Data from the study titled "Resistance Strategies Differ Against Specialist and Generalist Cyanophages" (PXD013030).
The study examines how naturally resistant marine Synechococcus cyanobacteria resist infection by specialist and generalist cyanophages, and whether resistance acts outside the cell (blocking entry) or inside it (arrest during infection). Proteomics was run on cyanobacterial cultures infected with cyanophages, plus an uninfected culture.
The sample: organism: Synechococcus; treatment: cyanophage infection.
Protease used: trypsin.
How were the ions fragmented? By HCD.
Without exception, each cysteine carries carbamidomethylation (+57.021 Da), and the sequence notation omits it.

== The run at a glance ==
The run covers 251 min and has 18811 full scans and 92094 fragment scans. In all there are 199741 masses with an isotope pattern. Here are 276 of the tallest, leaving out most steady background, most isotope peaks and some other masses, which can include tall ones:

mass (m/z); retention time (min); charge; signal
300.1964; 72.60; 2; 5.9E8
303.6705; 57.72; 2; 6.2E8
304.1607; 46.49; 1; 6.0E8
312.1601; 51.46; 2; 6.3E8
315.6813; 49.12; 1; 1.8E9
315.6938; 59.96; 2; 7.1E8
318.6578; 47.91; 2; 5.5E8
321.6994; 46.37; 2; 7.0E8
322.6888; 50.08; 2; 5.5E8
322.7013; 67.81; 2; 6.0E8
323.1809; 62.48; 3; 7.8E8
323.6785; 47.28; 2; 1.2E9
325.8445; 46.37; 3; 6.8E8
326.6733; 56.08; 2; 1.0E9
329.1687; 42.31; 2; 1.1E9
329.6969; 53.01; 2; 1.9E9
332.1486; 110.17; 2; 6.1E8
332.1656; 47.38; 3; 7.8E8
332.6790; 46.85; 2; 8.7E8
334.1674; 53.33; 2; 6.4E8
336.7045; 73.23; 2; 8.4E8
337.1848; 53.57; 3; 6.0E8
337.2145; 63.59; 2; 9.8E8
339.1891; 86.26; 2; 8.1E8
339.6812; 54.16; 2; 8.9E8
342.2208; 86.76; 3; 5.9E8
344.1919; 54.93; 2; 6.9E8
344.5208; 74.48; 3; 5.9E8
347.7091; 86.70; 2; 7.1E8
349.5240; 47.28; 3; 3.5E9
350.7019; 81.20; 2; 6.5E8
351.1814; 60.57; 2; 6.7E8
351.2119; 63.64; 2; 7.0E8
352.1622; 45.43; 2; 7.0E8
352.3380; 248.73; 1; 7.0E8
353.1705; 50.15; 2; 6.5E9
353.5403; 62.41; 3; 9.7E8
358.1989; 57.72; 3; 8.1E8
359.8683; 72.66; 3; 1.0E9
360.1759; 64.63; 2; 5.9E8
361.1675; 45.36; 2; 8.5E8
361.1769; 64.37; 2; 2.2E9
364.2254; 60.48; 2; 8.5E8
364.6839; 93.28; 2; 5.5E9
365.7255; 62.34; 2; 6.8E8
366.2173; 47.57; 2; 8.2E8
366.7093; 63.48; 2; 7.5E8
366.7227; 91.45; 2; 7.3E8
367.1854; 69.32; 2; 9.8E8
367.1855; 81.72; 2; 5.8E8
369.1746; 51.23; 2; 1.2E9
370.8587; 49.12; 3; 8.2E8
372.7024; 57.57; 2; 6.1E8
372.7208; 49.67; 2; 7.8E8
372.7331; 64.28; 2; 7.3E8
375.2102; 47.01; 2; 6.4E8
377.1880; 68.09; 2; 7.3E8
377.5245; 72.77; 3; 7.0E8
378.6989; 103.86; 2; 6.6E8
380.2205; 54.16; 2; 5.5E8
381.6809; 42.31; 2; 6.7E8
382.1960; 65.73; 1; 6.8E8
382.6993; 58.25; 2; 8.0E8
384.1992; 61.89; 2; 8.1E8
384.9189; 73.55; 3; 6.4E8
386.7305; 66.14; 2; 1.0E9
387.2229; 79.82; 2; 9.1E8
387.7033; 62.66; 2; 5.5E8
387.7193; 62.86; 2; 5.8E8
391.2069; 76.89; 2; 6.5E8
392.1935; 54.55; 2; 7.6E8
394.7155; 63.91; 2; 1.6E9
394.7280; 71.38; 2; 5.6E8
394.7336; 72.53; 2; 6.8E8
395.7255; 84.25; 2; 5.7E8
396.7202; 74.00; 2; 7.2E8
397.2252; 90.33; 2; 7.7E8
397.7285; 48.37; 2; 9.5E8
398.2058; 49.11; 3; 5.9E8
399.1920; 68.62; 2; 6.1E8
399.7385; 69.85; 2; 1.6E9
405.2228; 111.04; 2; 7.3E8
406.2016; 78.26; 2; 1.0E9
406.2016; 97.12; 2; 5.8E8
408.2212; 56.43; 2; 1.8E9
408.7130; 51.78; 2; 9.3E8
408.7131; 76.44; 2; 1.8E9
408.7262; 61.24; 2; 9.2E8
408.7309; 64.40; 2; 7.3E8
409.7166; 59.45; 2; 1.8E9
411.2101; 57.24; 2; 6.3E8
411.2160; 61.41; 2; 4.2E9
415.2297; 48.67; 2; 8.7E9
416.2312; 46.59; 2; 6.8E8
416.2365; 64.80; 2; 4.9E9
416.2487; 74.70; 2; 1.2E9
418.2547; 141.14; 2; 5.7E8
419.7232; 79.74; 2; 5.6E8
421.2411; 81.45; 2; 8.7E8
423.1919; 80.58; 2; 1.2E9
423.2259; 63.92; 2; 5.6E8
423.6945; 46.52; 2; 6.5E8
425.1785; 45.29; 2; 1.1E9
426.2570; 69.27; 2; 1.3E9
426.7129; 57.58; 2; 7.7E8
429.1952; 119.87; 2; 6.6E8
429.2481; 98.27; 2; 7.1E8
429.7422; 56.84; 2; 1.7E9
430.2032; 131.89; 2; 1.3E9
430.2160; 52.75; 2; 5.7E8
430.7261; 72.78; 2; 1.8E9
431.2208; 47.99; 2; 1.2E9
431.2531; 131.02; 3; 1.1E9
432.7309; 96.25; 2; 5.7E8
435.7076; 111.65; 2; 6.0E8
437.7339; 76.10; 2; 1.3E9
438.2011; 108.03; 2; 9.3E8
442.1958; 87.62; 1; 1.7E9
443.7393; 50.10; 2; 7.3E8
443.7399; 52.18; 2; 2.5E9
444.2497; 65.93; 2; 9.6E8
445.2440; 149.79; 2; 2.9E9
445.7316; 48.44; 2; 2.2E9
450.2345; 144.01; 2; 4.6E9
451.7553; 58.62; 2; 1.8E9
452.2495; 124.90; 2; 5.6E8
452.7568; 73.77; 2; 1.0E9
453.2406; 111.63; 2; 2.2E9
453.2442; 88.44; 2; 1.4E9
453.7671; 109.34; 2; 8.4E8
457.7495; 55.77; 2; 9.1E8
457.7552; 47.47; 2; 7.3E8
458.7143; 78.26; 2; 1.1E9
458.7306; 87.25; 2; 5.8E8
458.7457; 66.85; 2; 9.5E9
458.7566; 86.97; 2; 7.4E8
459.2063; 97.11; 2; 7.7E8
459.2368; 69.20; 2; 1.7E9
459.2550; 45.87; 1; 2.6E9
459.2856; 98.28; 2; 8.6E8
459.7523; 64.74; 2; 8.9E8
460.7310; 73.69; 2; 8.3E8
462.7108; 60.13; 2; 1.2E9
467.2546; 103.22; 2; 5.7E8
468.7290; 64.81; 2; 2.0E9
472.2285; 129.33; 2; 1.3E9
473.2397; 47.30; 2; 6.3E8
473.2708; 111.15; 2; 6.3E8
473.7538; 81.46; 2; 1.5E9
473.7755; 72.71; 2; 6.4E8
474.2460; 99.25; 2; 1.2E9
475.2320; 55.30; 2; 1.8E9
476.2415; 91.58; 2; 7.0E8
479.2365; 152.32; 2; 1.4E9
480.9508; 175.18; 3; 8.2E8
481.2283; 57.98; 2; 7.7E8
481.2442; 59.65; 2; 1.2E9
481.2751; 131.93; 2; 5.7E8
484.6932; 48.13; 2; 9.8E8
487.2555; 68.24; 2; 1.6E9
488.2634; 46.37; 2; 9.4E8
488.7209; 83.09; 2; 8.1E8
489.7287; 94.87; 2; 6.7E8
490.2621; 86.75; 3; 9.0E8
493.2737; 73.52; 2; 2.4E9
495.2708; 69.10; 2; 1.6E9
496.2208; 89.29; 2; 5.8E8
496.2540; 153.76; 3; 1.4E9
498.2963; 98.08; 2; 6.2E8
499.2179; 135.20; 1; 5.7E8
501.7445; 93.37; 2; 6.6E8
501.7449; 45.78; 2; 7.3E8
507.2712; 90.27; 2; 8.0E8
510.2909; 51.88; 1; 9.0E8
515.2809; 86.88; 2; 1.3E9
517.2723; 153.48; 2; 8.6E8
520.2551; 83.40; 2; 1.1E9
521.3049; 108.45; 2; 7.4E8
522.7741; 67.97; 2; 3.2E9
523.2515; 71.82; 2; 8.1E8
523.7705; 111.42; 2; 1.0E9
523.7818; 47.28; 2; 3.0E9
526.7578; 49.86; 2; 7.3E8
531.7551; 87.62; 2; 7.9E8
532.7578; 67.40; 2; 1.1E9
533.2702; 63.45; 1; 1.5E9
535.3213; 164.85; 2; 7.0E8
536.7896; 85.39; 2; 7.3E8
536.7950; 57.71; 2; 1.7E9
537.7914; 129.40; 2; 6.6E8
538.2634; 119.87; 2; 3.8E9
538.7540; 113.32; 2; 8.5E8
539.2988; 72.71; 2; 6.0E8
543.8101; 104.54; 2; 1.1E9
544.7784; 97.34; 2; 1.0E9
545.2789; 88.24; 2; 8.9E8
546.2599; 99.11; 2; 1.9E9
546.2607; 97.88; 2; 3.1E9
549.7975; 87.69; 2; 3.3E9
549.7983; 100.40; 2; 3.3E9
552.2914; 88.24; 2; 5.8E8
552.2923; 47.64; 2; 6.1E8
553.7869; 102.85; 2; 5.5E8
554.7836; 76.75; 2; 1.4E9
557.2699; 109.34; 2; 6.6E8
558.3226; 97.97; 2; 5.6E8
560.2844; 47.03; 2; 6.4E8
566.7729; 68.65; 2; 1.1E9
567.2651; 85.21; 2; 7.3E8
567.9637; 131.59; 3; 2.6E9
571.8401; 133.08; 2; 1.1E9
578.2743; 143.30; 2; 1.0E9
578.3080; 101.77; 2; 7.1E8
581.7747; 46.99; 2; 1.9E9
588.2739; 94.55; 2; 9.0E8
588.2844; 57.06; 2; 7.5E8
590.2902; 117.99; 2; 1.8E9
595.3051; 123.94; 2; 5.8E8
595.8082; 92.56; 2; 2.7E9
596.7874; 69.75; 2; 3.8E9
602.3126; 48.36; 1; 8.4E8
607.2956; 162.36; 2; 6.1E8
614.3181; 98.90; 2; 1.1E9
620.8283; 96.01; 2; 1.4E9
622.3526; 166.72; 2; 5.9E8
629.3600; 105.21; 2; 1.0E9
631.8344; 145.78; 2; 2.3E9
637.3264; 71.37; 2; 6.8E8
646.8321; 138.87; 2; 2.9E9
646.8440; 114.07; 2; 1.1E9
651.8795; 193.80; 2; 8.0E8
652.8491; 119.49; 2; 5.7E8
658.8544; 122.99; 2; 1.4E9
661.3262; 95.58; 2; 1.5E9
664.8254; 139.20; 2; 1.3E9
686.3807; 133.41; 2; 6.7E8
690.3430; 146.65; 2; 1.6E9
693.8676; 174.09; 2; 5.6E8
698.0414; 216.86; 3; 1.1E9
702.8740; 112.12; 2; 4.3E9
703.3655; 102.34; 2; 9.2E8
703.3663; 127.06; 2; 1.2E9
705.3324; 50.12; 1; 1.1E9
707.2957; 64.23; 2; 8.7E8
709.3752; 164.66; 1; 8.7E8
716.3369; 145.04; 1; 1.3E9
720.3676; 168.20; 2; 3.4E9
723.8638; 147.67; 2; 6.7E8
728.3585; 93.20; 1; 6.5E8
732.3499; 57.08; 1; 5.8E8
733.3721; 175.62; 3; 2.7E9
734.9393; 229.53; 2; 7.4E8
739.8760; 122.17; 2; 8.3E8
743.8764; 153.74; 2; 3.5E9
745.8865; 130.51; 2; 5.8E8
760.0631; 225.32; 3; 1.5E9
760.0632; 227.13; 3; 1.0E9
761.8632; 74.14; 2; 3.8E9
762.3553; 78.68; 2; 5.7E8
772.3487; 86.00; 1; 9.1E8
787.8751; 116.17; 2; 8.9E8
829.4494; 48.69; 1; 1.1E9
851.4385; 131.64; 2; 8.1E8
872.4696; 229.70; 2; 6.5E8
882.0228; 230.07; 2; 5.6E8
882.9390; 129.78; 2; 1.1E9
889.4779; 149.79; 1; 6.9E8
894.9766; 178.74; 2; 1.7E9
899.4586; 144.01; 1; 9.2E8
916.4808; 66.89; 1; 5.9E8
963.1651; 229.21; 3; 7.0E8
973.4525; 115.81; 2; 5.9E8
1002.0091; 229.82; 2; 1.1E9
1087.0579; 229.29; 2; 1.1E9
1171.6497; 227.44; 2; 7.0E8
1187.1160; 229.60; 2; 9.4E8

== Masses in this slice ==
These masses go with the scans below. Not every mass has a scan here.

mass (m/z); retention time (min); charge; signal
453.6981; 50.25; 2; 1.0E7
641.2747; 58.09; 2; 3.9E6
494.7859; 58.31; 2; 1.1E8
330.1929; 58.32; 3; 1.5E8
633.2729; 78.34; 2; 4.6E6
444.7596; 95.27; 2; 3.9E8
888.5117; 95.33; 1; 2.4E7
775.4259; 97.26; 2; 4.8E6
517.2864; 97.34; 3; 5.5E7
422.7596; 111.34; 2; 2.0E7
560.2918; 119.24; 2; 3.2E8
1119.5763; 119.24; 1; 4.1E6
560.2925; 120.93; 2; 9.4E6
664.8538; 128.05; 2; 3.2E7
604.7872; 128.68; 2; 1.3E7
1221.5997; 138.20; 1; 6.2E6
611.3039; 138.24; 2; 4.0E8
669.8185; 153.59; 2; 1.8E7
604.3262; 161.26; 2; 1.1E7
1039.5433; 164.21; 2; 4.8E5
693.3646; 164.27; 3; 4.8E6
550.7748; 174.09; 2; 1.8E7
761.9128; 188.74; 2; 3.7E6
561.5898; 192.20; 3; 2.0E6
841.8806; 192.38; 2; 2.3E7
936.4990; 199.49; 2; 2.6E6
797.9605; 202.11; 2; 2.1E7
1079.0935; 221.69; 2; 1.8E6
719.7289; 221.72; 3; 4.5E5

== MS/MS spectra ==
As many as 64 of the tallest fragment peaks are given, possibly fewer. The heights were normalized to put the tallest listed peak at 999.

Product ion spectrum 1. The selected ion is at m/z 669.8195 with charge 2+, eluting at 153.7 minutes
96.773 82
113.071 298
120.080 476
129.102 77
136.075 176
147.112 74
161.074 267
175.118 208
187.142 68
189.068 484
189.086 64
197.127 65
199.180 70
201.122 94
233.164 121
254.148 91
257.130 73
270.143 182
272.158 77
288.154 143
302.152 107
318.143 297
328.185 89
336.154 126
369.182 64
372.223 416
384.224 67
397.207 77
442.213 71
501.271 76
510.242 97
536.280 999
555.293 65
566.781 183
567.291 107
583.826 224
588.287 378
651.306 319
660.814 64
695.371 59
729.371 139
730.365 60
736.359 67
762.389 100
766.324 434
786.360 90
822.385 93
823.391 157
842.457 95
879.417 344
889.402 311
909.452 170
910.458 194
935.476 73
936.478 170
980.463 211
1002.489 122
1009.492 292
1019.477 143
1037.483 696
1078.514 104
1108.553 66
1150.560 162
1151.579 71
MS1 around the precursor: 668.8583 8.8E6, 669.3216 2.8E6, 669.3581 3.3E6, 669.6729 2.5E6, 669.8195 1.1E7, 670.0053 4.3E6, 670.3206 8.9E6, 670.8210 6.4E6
Peptide call: GMLGTLDDPYTR
Reliability: high
Fragment ions: {"536.280": "y4", "1037.483": "y9", "189.068": "b2", "879.417": "y7", "651.306": "y5", "161.074": "a2", "980.463": "y8", "175.118": "y1", "566.781": "y10-H2O++", "136.075": "imm(Y)", "1150.560": "y10", "1019.477": "y9-H2O", "302.152": "b3", "510.242": "y9-H2O++", "254.148": "int. LGT-H2O", "272.158": "int. LGT", "442.213": "b5-H2O", "555.293": "b6-H2O", "660.814": "parent-H2O++"}

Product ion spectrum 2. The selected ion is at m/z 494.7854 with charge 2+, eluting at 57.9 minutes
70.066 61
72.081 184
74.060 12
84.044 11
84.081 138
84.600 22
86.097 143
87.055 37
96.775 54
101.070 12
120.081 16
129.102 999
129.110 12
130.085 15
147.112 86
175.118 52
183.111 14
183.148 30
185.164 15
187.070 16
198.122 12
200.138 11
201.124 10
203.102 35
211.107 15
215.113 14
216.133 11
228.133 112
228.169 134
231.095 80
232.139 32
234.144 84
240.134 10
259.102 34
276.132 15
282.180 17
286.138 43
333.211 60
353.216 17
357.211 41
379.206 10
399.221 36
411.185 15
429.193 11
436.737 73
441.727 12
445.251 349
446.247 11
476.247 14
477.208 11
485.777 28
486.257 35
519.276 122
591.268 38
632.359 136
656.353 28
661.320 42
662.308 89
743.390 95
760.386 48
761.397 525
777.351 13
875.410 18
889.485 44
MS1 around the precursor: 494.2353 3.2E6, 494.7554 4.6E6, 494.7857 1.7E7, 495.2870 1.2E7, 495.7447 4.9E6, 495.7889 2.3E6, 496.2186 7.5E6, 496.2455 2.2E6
Peptide call: unassigned

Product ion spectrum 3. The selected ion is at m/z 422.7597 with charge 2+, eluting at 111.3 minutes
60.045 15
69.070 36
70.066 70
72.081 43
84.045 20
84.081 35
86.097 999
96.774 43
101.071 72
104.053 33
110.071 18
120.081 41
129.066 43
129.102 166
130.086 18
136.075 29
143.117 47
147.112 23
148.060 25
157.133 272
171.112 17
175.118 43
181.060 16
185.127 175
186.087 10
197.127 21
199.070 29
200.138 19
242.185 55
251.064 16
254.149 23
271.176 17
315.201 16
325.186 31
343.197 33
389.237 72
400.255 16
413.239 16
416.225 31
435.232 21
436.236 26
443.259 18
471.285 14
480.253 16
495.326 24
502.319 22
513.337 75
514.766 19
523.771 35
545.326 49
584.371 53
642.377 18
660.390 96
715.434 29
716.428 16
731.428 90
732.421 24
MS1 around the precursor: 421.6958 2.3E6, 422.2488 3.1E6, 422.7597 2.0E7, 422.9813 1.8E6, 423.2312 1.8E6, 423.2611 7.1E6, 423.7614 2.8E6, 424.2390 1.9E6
Peptide call: IAGTLKLE
Reliability: high
Fragment ions: {"86.097": "imm(L/I)", "157.133": "a2", "185.127": "b2", "660.390": "y6", "731.428": "y7", "101.071": "int. AG-CO", "389.237": "y3", "242.185": "int. LK", "584.371": "b6", "129.066": "int. AG", "84.081": "imm(K-NH3)", "343.197": "b4", "325.186": "b4-H2O", "148.060": "y1", "502.319": "y4", "84.045": "imm(E-H2O)", "642.377": "y6-H2O", "400.255": "int. GTLK", "315.201": "a4"}

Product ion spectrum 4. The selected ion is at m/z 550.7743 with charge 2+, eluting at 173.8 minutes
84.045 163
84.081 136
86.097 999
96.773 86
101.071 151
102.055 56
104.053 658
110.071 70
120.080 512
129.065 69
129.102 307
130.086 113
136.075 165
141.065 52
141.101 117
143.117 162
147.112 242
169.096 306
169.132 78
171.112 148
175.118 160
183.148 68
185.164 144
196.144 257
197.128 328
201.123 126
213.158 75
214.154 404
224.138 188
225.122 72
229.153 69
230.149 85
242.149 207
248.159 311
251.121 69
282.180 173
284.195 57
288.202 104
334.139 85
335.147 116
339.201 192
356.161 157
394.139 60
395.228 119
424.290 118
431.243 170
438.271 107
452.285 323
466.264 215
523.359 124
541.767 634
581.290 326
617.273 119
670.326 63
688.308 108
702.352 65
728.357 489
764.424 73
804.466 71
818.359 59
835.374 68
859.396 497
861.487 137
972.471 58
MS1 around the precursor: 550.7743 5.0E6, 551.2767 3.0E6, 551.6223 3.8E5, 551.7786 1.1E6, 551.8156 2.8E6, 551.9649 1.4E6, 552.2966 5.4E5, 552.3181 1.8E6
Peptide call: unassigned

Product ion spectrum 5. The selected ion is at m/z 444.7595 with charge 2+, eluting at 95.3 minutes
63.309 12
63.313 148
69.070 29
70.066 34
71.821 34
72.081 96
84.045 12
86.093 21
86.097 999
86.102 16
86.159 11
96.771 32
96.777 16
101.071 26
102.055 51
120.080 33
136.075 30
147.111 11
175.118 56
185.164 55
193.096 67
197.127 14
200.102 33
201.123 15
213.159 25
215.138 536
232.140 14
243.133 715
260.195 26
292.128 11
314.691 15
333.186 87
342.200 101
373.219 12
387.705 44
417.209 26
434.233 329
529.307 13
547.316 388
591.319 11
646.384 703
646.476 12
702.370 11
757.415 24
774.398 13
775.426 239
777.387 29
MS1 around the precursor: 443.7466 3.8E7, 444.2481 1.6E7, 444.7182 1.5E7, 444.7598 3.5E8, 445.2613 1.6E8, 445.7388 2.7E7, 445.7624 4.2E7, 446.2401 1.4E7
Peptide call: IEVLTGTR
Reliability: high
Fragment ions: {"86.097": "imm(L/I)", "243.133": "b2", "646.384": "y6", "215.138": "a2", "547.316": "y5", "434.233": "y4", "775.426": "y7", "342.200": "b3", "72.081": "imm(V)", "333.186": "y3", "175.118": "y1", "185.164": "int. VL-CO", "102.055": "imm(E)", "417.209": "y4-NH3", "213.159": "int. VL", "757.415": "y7-H2O", "314.691": "y6-H2O++", "529.307": "y5-H2O", "84.045": "imm(E-H2O)"}

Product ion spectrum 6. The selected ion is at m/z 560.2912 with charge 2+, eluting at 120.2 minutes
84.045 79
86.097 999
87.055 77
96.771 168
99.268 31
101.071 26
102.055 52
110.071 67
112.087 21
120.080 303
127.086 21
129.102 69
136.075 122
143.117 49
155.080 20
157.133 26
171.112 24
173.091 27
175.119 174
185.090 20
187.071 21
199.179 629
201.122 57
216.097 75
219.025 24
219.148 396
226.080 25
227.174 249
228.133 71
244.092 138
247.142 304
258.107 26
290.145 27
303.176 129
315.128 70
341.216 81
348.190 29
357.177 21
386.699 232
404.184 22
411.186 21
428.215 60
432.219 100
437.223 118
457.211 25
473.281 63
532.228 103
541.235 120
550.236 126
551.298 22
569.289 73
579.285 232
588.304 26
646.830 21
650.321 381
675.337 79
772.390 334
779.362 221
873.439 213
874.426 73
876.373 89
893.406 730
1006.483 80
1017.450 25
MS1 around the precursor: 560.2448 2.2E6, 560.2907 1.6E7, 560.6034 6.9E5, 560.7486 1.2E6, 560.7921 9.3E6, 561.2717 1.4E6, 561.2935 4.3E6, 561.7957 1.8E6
Peptide call: LLNEAFEQR
Reliability: high
Fragment ions: {"86.097": "imm(L/I)", "893.406": "y7", "199.179": "a2", "650.321": "y5", "120.080": "imm(F)", "227.174": "b2", "579.285": "y4", "779.362": "y6", "175.119": "y1", "244.092": "int. NE", "303.176": "y2", "432.219": "y3", "876.373": "y7-NH3", "341.216": "b3", "1006.483": "y8", "84.045": "imm(E-H2O)", "87.055": "imm(N)", "216.097": "int. NE-CO", "228.133": "int. LN", "315.128": "int. NEA", "102.055": "imm(E)", "290.145": "y4++", "258.107": "int. EQ", "101.071": "imm(Q)", "226.080": "int. NE-H2O", "357.177": "int. LNE", "112.087": "imm(R-NH3)"}

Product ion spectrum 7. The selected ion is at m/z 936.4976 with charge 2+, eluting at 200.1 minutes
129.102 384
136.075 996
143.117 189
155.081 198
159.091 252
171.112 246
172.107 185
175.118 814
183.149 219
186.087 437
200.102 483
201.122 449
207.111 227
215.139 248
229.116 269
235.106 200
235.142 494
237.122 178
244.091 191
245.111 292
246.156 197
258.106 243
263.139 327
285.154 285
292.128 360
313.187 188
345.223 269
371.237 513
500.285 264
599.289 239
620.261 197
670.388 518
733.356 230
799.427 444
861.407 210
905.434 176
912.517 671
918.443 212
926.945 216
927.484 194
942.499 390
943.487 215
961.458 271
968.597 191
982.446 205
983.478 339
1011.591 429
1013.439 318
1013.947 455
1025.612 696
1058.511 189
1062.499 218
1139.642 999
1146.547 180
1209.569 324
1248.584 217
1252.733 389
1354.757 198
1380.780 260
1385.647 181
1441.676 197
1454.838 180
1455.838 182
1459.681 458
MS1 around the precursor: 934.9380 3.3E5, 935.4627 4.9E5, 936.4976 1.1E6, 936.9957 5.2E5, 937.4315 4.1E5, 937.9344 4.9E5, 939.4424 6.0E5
Peptide call: AYGAEQIQVLEGLEPVR
Reliability: high
Fragment ions: {"1139.642": "y10", "136.075": "imm(Y)", "175.118": "y1", "912.517": "y8", "670.388": "y6", "371.237": "y3", "799.427": "y7", "1011.591": "y9", "1252.733": "y11", "292.128": "b3", "500.285": "y4", "1380.780": "y12", "258.106": "int. GAE", "733.356": "b7", "207.111": "a2", "861.407": "b8", "235.106": "b2", "620.261": "b6", "927.484": "parent-H2O++"}

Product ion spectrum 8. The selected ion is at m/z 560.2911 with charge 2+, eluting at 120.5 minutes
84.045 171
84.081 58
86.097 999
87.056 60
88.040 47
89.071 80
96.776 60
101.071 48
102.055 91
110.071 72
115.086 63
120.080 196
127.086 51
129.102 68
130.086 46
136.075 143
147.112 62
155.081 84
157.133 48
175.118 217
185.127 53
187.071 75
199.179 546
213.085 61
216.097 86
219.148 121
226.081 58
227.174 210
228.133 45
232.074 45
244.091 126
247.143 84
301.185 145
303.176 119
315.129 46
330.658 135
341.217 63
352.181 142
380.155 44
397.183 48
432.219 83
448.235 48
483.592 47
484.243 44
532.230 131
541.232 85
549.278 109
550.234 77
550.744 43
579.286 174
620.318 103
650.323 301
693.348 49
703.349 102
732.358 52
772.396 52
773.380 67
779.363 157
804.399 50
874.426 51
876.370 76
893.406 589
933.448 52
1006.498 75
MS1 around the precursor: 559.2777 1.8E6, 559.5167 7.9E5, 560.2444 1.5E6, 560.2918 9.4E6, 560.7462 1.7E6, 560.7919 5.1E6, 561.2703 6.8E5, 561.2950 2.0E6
Same precursor as scan 6 and at about the same time. Recurring here: scan 6's y1, y2, y3, y4, y5, y6, y7 and y8.
Peptide call: LLNEAFEQR
Reliability: high
Fragment ions: {"86.097": "imm(L/I)", "893.406": "y7", "199.179": "a2", "650.323": "y5", "175.118": "y1", "227.174": "b2", "120.080": "imm(F)", "579.286": "y4", "84.045": "imm(E-H2O)", "779.363": "y6", "244.091": "int. NE", "303.176": "y2", "102.055": "imm(E)", "216.097": "int. NE-CO", "432.219": "y3", "1006.498": "y8", "341.217": "b3", "87.056": "imm(N)", "226.081": "int. NE-H2O", "101.071": "imm(Q)", "315.129": "int. NEA", "228.133": "int. LN"}

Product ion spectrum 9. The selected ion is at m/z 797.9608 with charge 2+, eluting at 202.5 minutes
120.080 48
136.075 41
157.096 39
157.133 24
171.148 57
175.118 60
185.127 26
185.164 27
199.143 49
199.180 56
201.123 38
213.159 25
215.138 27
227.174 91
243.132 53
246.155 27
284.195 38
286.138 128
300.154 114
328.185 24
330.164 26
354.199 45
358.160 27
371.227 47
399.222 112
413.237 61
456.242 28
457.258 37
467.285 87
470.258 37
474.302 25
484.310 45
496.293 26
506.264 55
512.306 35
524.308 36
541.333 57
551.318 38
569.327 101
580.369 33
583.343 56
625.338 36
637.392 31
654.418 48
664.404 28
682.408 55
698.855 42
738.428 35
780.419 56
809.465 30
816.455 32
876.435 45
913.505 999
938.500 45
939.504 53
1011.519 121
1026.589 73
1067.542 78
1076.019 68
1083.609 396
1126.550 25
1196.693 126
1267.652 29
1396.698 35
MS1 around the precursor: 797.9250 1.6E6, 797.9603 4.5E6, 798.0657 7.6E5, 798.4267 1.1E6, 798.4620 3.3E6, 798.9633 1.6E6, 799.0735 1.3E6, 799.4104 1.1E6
Peptide call: VGELLGLPGAELISAR
Reliability: high
Fragment ions: {"913.505": "y9", "1083.609": "y11", "286.138": "b3", "1196.693": "y12", "300.154": "int. GEL", "399.222": "b4", "569.327": "b6", "227.174": "int. LL", "1026.589": "y10", "413.237": "int. GELL", "175.118": "y1", "541.333": "a6", "199.180": "int. LL-CO", "682.408": "b7", "243.132": "int. EL", "654.418": "a7", "371.227": "a4", "484.310": "a5", "157.096": "b2", "284.195": "int. LLG", "201.123": "int. IS", "551.318": "b6-H2O", "457.258": "y9++", "512.306": "b5", "816.455": "y8", "664.404": "b7-H2O", "215.138": "int. EL-CO", "246.155": "y2"}

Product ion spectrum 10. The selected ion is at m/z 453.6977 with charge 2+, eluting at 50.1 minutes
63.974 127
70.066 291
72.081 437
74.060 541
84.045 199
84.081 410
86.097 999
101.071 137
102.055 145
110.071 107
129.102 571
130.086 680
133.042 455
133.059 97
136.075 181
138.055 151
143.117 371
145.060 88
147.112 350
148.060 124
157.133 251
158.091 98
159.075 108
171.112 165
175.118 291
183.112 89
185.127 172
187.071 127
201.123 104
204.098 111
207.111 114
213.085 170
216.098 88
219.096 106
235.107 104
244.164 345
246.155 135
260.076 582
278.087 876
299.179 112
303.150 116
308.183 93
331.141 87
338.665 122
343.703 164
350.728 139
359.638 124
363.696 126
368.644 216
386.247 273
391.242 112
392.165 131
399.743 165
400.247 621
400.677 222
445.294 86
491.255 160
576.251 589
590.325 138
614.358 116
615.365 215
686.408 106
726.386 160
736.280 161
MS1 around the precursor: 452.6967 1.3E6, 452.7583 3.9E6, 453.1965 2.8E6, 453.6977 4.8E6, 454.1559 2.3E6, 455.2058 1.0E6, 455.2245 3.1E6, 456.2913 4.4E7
Peptide call: VACPSCGR
Reliability: fairly high
Fragment ions: {"576.251": "y5", "133.042": "imm(C(cam))", "72.081": "imm(V)", "143.117": "a2", "70.066": "imm(P)", "175.118": "y1", "368.644": "y6++", "171.112": "b2", "736.280": "y6", "392.165": "y3", "359.638": "y6-H2O++", "158.091": "y1-NH3", "331.141": "b3"}

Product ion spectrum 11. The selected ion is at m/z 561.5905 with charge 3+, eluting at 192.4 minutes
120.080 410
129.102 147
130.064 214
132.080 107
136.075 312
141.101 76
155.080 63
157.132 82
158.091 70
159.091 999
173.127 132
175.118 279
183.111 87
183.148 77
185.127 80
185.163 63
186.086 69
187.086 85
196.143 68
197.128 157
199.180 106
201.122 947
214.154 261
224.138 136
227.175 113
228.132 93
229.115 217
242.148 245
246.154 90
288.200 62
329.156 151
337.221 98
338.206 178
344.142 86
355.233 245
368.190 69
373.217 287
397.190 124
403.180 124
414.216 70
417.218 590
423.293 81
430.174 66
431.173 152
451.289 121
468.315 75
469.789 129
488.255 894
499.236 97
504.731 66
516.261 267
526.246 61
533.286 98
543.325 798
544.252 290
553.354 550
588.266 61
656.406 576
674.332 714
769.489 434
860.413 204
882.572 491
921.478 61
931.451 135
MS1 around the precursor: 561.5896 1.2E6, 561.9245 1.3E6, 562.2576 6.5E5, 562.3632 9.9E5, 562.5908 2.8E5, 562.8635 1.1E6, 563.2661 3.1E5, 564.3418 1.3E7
Peptide call: DLDSTGYAWWAGNAR
Reliability: high
Fragment ions: {"159.091": "imm(W)", "201.122": "a2", "488.255": "y5", "674.332": "y6", "417.218": "y4", "136.075": "imm(Y)", "175.118": "y1", "229.115": "b2", "860.413": "y7", "431.173": "b4", "329.156": "y6-NH3++", "931.451": "y8", "403.180": "a4", "246.154": "y2", "344.142": "b3", "158.091": "y1-NH3", "186.086": "int. NA"}

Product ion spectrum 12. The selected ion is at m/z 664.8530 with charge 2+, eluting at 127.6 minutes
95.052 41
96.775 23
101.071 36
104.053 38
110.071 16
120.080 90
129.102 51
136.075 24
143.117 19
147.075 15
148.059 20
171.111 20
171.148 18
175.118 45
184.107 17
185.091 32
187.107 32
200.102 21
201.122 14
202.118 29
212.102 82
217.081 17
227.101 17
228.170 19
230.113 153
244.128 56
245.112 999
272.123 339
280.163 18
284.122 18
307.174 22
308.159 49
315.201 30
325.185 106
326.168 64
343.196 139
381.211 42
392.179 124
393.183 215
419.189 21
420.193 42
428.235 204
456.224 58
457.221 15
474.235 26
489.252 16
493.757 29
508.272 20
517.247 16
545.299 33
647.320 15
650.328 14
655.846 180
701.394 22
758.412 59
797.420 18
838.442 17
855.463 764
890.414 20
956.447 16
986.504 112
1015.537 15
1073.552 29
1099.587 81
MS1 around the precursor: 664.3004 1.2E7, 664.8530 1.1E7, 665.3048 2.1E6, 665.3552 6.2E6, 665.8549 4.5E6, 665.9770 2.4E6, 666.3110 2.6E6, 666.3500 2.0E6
Peptide call: QTLMPGGVSSPVR
Reliability: high
Fragment ions: {"855.463": "y9", "272.123": "int. SSP", "428.235": "y9++", "655.846": "parent-H2O++", "230.113": "b2", "343.196": "b3", "986.504": "y10", "325.185": "b3-H2O", "212.102": "b2-H2O", "1099.587": "y11", "326.168": "b3-NH3", "758.412": "y8", "456.224": "b4-H2O", "244.128": "int. GVS", "175.118": "y1", "104.053": "imm(M)", "101.071": "a1", "545.299": "y5", "187.107": "int. VS", "185.091": "int. SP", "315.201": "a3", "493.757": "y10++", "202.118": "a2", "474.235": "b4", "701.394": "y7", "838.442": "y9-NH3"}

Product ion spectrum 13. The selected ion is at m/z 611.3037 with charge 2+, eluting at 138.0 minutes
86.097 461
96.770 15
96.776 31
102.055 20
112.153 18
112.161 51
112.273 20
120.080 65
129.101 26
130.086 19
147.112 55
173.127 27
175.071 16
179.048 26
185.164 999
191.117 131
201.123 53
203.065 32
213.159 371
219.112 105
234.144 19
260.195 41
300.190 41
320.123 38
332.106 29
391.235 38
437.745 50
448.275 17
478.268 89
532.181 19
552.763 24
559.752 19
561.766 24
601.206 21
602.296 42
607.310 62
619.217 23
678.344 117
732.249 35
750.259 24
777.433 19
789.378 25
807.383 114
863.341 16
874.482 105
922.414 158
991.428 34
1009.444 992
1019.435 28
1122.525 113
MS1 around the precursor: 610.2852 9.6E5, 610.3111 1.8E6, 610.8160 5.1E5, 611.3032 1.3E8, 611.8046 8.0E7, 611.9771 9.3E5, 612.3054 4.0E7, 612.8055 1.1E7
Peptide call: VLSDESEAMLK
Reliability: high
Fragment ions: {"185.164": "a2", "1009.444": "y9", "86.097": "imm(L/I)", "213.159": "b2", "922.414": "y8", "678.344": "y6", "807.383": "y7", "1122.525": "y10", "147.112": "y1", "201.123": "int. LS", "602.296": "parent-H2O++", "260.195": "y2", "300.190": "b3", "391.235": "y3", "991.428": "y9-H2O", "203.065": "int. SD", "332.106": "int. SDE", "173.127": "int. LS-CO", "129.101": "y1-H2O", "789.378": "y7-H2O", "561.766": "y10++", "552.763": "y10-H2O++", "102.055": "imm(E)", "130.086": "y1-NH3", "175.071": "int. SD-CO"}

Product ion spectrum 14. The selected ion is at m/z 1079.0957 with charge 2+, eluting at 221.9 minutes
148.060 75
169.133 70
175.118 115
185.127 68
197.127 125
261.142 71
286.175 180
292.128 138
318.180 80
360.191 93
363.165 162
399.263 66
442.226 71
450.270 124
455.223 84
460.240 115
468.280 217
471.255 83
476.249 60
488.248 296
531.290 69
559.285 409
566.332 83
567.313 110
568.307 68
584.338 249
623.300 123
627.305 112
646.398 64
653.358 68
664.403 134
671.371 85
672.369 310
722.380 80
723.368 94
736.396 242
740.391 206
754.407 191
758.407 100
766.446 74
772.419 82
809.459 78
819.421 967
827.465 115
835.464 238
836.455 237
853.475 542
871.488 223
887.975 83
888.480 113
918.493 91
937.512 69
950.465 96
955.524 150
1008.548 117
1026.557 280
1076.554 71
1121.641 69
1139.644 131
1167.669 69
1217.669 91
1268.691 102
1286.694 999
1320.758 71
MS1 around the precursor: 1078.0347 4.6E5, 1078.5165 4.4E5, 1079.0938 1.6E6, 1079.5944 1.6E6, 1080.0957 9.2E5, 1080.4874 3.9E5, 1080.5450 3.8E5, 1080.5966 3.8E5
Peptide call: TAIINASTVPIGTVPVYQALE
Reliability: high
Fragment ions: {"1286.694": "y12", "819.421": "y7", "853.475": "b9-H2O", "559.285": "int. PVYQA", "672.369": "int. PVYQAL", "488.248": "int. PVYQ", "584.338": "b6", "871.488": "b9", "468.280": "int. PIGTV", "754.407": "b8-H2O", "286.175": "b3", "363.165": "int. YQA", "292.128": "int. YQ", "197.127": "int. VP", "623.300": "y5", "460.240": "y4", "567.313": "b6-NH3", "1268.691": "y12-H2O", "360.191": "int. PVY", "918.493": "y8", "671.371": "b7", "566.332": "b6-H2O", "772.419": "b8", "722.380": "y6", "148.060": "y1", "442.226": "y4-H2O", "261.142": "y2", "1076.554": "y10", "1320.758": "b14-H2O", "169.133": "int. VP-CO", "185.127": "int. AI", "653.358": "b7-H2O", "399.263": "b4", "476.249": "int. YQAL"}

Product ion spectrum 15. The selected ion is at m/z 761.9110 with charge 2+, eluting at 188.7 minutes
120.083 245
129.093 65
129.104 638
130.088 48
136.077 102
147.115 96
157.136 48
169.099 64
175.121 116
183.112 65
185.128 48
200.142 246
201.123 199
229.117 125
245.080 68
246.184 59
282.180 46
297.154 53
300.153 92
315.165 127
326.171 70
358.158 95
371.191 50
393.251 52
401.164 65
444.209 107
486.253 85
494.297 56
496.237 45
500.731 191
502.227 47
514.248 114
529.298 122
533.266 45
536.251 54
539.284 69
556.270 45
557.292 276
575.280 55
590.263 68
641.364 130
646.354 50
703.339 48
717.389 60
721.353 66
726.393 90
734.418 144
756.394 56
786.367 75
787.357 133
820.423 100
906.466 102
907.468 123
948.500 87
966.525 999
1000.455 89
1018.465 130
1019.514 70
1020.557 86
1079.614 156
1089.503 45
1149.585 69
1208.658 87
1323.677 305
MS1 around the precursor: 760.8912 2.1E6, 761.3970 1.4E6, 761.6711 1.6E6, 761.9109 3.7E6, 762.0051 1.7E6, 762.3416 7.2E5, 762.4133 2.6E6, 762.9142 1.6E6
Peptide call: GKEELPLDFTFVK
Reliability: high
Fragment ions: {"966.525": "y8", "557.292": "b5", "120.083": "imm(F)", "1079.614": "y9", "641.364": "y5", "315.165": "b3", "529.298": "a5", "444.209": "b4", "147.115": "y1", "1208.658": "y10", "326.171": "int. PLD", "539.284": "b5-H2O", "721.353": "int. PLDFTF", "169.099": "b2-NH3", "246.184": "y2", "494.297": "y4", "756.394": "y6", "297.154": "b3-H2O", "393.251": "y3", "130.088": "y1-NH3"}

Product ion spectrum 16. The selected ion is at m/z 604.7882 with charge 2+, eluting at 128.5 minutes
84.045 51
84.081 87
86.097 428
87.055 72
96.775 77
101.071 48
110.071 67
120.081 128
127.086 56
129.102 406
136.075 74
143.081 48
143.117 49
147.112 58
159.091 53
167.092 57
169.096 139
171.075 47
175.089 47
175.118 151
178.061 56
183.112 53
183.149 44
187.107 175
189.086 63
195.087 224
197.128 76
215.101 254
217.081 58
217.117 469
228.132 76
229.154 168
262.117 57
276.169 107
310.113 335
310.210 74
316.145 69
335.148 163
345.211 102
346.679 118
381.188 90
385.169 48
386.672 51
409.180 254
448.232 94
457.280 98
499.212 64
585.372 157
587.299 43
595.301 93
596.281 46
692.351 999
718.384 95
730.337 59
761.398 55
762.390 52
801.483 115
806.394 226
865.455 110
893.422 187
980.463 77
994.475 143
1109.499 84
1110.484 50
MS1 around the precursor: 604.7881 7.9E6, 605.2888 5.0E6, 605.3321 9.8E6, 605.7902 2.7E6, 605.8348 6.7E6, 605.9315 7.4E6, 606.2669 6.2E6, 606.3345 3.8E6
Peptide call: VDTSNPFICR
Reliability: high
Fragment ions: {"692.351": "y5", "86.097": "imm(L/I)", "215.101": "b2", "806.394": "y6", "893.422": "y7", "187.107": "a2", "335.148": "y2", "175.118": "y1", "994.475": "y8", "120.081": "imm(F)", "346.679": "y5++", "448.232": "y3", "595.301": "y4", "1109.499": "y9", "87.055": "imm(N)", "316.145": "b3", "499.212": "b5-H2O", "189.086": "int. TS", "217.081": "int. DT", "385.169": "b4-H2O", "171.075": "int. TS-H2O"}

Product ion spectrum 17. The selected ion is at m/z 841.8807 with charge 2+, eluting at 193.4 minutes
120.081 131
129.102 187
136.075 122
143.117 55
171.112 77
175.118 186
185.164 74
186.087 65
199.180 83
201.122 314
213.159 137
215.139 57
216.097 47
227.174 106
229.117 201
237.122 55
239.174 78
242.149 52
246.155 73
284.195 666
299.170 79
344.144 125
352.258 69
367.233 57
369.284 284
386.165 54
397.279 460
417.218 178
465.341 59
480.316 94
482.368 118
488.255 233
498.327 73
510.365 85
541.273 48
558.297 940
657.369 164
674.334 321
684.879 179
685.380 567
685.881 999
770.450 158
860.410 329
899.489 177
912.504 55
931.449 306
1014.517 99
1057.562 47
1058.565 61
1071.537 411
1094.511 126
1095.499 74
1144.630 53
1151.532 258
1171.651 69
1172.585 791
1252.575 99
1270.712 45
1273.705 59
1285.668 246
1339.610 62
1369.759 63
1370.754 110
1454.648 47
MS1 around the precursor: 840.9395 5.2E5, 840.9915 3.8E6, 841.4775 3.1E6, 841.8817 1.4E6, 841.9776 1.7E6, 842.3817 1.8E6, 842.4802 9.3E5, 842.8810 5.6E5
The same neutral mass as scan 11, in a different charge state. Recurring here: scan 11's b3, y1, y2, y4, y5, y6, y7 and y8.
Peptide call: DLDSTGYAWWAGNAR
Reliability: high
Fragment ions: {"860.410": "y7", "674.334": "y6", "201.122": "a2", "931.449": "y8", "1151.532": "y10", "488.255": "y5", "229.117": "b2", "175.118": "y1", "417.218": "y4", "1094.511": "y9", "344.144": "b3", "136.075": "imm(Y)", "1252.575": "y11", "246.155": "y2", "1339.610": "y12", "1454.648": "y13"}

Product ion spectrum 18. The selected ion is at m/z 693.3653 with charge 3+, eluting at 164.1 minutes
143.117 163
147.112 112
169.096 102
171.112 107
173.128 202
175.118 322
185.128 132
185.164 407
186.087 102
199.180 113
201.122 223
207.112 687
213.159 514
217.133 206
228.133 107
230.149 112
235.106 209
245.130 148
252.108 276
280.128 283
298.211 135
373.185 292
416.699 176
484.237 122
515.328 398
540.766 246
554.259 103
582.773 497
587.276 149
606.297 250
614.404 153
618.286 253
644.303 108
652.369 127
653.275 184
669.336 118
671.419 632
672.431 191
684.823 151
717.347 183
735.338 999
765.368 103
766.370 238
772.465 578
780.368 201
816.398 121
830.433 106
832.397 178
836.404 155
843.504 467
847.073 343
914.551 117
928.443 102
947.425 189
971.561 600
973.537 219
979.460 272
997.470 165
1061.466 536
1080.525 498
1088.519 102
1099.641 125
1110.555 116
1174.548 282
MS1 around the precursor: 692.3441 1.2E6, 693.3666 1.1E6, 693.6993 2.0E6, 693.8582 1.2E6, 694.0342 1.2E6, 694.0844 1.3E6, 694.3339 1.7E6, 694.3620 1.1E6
Peptide call: NHPSAVEPFQGAATGVGGILR
Reliability: high
Fragment ions: {"735.338": "b7", "671.419": "y7", "971.561": "y11", "772.465": "y8", "582.773": "b11++", "843.504": "y9", "515.328": "y5", "175.118": "y1", "373.185": "int. PFQ", "252.108": "b2", "979.460": "b9", "618.286": "b12++", "606.297": "b6", "217.133": "int. PF-CO", "832.397": "b8", "416.699": "b8++", "143.117": "int. AV-CO", "245.130": "int. PF", "484.237": "int. PSAVE", "228.133": "int. GGI", "171.112": "int. AV", "554.259": "b10++", "186.087": "int. QG"}

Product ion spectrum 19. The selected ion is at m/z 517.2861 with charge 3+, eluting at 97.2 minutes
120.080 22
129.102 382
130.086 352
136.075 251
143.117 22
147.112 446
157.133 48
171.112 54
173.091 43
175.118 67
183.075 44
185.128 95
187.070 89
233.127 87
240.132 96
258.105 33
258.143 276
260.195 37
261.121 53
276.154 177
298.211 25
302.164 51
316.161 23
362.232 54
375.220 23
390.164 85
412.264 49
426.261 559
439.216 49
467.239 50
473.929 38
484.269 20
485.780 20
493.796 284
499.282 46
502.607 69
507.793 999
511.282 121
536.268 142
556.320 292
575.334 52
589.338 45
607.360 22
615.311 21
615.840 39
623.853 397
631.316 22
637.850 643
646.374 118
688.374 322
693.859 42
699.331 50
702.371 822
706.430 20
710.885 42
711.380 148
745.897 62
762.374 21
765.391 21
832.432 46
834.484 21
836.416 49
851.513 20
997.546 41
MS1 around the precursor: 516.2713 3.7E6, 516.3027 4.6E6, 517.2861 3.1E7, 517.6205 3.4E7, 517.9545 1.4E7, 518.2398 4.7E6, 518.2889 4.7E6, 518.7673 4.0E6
Peptide call: RRPITVQYPYEK
Reliability: high
Fragment ions: {"507.793": "b8++", "702.371": "b11++", "637.850": "b10++", "426.261": "b7++", "147.112": "y1", "129.102": "y1-H2O", "130.086": "y1-NH3", "688.374": "y11-H2O++", "556.320": "b9++", "258.143": "y2-H2O", "136.075": "imm(Y)", "276.154": "y2", "536.268": "y4", "511.282": "parent-H2O+++", "233.127": "int. YP-CO", "390.164": "int. PYE", "362.232": "b6++", "261.121": "int. YP", "699.331": "y5", "439.216": "y3", "499.282": "b8-NH3++", "693.859": "b11-NH3++", "997.546": "b8-NH3", "607.360": "b5-NH3", "834.484": "b7-NH3", "851.513": "b7", "706.430": "b6-NH3"}

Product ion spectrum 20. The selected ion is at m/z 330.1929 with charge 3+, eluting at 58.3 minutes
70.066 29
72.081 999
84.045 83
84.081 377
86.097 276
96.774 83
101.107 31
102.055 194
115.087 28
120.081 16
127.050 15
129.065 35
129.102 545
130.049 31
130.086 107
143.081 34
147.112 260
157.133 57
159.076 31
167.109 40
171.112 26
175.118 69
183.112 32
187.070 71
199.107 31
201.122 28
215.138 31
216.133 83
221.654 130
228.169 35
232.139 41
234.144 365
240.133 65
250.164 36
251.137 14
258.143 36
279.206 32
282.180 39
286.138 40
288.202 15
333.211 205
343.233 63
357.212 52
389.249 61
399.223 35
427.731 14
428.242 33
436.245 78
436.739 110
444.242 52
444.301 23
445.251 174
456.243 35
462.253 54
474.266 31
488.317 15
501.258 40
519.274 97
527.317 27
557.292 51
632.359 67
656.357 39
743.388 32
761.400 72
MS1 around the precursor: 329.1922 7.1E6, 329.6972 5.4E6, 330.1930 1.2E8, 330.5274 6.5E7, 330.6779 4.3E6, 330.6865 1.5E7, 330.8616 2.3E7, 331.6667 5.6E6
Peptide call: none found

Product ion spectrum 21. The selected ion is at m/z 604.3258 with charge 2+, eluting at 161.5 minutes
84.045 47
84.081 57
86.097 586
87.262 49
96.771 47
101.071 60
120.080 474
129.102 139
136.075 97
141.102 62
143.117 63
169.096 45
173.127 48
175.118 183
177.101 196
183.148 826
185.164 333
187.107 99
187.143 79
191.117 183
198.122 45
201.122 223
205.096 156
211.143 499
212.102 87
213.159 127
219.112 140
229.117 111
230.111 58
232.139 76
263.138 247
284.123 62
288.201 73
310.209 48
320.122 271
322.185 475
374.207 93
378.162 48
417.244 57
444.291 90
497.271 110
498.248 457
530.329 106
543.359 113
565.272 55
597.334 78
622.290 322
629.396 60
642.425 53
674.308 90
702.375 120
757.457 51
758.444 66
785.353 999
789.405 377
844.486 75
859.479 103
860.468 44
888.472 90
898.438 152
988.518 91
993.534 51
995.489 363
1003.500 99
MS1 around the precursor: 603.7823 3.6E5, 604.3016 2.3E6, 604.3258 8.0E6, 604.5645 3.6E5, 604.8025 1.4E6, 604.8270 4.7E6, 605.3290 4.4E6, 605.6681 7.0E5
Peptide call: VLPIYGGADFR
Reliability: fairly high
Fragment ions: {"785.353": "y7", "183.148": "int. LP-CO", "86.097": "imm(L/I)", "211.143": "int. LP", "322.185": "y2", "120.080": "imm(F)", "498.248": "y9++", "995.489": "y9", "185.164": "a2", "622.290": "y6", "175.118": "y1", "898.438": "y8", "213.159": "b2", "136.075": "imm(Y)", "374.207": "int. PIY", "565.272": "y5", "310.209": "b3"}

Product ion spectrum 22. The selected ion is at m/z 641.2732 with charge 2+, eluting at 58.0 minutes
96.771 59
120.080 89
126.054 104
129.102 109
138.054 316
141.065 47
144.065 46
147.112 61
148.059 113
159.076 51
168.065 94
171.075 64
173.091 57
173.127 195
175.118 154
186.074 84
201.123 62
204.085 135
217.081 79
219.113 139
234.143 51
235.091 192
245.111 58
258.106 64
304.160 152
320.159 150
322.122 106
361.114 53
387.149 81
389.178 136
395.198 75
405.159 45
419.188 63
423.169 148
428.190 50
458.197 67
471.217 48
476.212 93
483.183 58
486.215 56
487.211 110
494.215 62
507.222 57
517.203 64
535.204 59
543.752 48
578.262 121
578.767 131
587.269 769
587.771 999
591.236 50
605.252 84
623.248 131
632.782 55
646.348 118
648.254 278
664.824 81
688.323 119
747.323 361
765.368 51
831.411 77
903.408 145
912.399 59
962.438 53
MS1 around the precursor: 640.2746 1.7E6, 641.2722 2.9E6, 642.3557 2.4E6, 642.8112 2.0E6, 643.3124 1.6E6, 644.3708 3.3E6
Peptide call: SGSM(ox)GVVGGN(deam)DER
Reliability: fairly high
Fragment ions: {"747.323": "y7", "648.254": "y6", "175.118": "y1", "304.160": "y2", "903.408": "y9", "517.203": "b6-H2O", "419.188": "y3", "361.114": "b4-H2O", "591.236": "y5", "471.217": "b6-CH4SO"}

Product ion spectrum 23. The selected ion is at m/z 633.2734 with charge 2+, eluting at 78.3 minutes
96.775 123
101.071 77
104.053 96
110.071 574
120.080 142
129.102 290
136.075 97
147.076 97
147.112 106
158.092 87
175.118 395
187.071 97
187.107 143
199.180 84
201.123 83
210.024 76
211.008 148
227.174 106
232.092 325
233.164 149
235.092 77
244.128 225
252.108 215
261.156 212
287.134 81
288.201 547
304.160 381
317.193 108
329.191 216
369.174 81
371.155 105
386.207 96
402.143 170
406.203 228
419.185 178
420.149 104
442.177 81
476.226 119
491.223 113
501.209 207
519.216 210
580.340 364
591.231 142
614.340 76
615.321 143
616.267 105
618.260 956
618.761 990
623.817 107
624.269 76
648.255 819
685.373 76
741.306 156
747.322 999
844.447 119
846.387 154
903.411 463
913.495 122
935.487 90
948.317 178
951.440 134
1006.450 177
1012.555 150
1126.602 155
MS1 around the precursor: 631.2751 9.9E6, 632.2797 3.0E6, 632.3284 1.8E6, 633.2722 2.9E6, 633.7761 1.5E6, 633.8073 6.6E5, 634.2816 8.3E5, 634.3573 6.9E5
Relative to scan 22, the neutral mass is about 16.00 Da lighter. The peaks in common include scan 22's y1, y2, y3, y5, y6, y7 and y9.
Peptide call: SGSMGVVGGN(deam)DER
Reliability: high
Fragment ions: {"747.322": "y7", "648.255": "y6", "903.411": "y9", "175.118": "y1", "304.160": "y2", "232.092": "b3", "519.216": "b6", "501.209": "b6-H2O", "419.185": "y3", "402.143": "b5-H2O", "846.387": "y8", "591.231": "y5", "491.223": "a6", "420.149": "b5", "104.053": "imm(M)", "158.092": "y1-NH3", "287.134": "y2-NH3", "624.269": "parent-H2O++"}

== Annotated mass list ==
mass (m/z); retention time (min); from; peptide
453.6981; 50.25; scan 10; VACPSCGR
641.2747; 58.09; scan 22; SGSM(ox)GVVGGN(deam)DER
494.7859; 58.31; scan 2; unlabelled
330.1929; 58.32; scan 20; unlabelled
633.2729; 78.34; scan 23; SGSMGVVGGN(deam)DER
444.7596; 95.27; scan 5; IEVLTGTR
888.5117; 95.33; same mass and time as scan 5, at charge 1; IEVLTGTR
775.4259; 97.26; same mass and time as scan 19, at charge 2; RRPITVQYPYEK
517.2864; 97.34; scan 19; RRPITVQYPYEK
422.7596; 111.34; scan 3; IAGTLKLE
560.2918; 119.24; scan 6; LLNEAFEQR
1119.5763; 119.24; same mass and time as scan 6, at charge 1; LLNEAFEQR
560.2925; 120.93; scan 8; LLNEAFEQR
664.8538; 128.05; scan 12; QTLMPGGVSSPVR
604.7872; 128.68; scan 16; VDTSNPFICR
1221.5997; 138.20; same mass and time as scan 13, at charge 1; VLSDESEAMLK
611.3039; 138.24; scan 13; VLSDESEAMLK
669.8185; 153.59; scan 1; GMLGTLDDPYTR
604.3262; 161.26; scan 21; VLPIYGGADFR
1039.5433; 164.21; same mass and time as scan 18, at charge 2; NHPSAVEPFQGAATGVGGILR
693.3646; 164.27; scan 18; NHPSAVEPFQGAATGVGGILR
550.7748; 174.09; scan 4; unlabelled
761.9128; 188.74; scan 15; GKEELPLDFTFVK
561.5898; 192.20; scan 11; DLDSTGYAWWAGNAR
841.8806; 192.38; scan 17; DLDSTGYAWWAGNAR
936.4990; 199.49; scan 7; AYGAEQIQVLEGLEPVR
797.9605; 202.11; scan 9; VGELLGLPGAELISAR
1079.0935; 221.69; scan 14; TAIINASTVPIGTVPVYQALE
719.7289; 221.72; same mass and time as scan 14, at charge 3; TAIINASTVPIGTVPVYQALE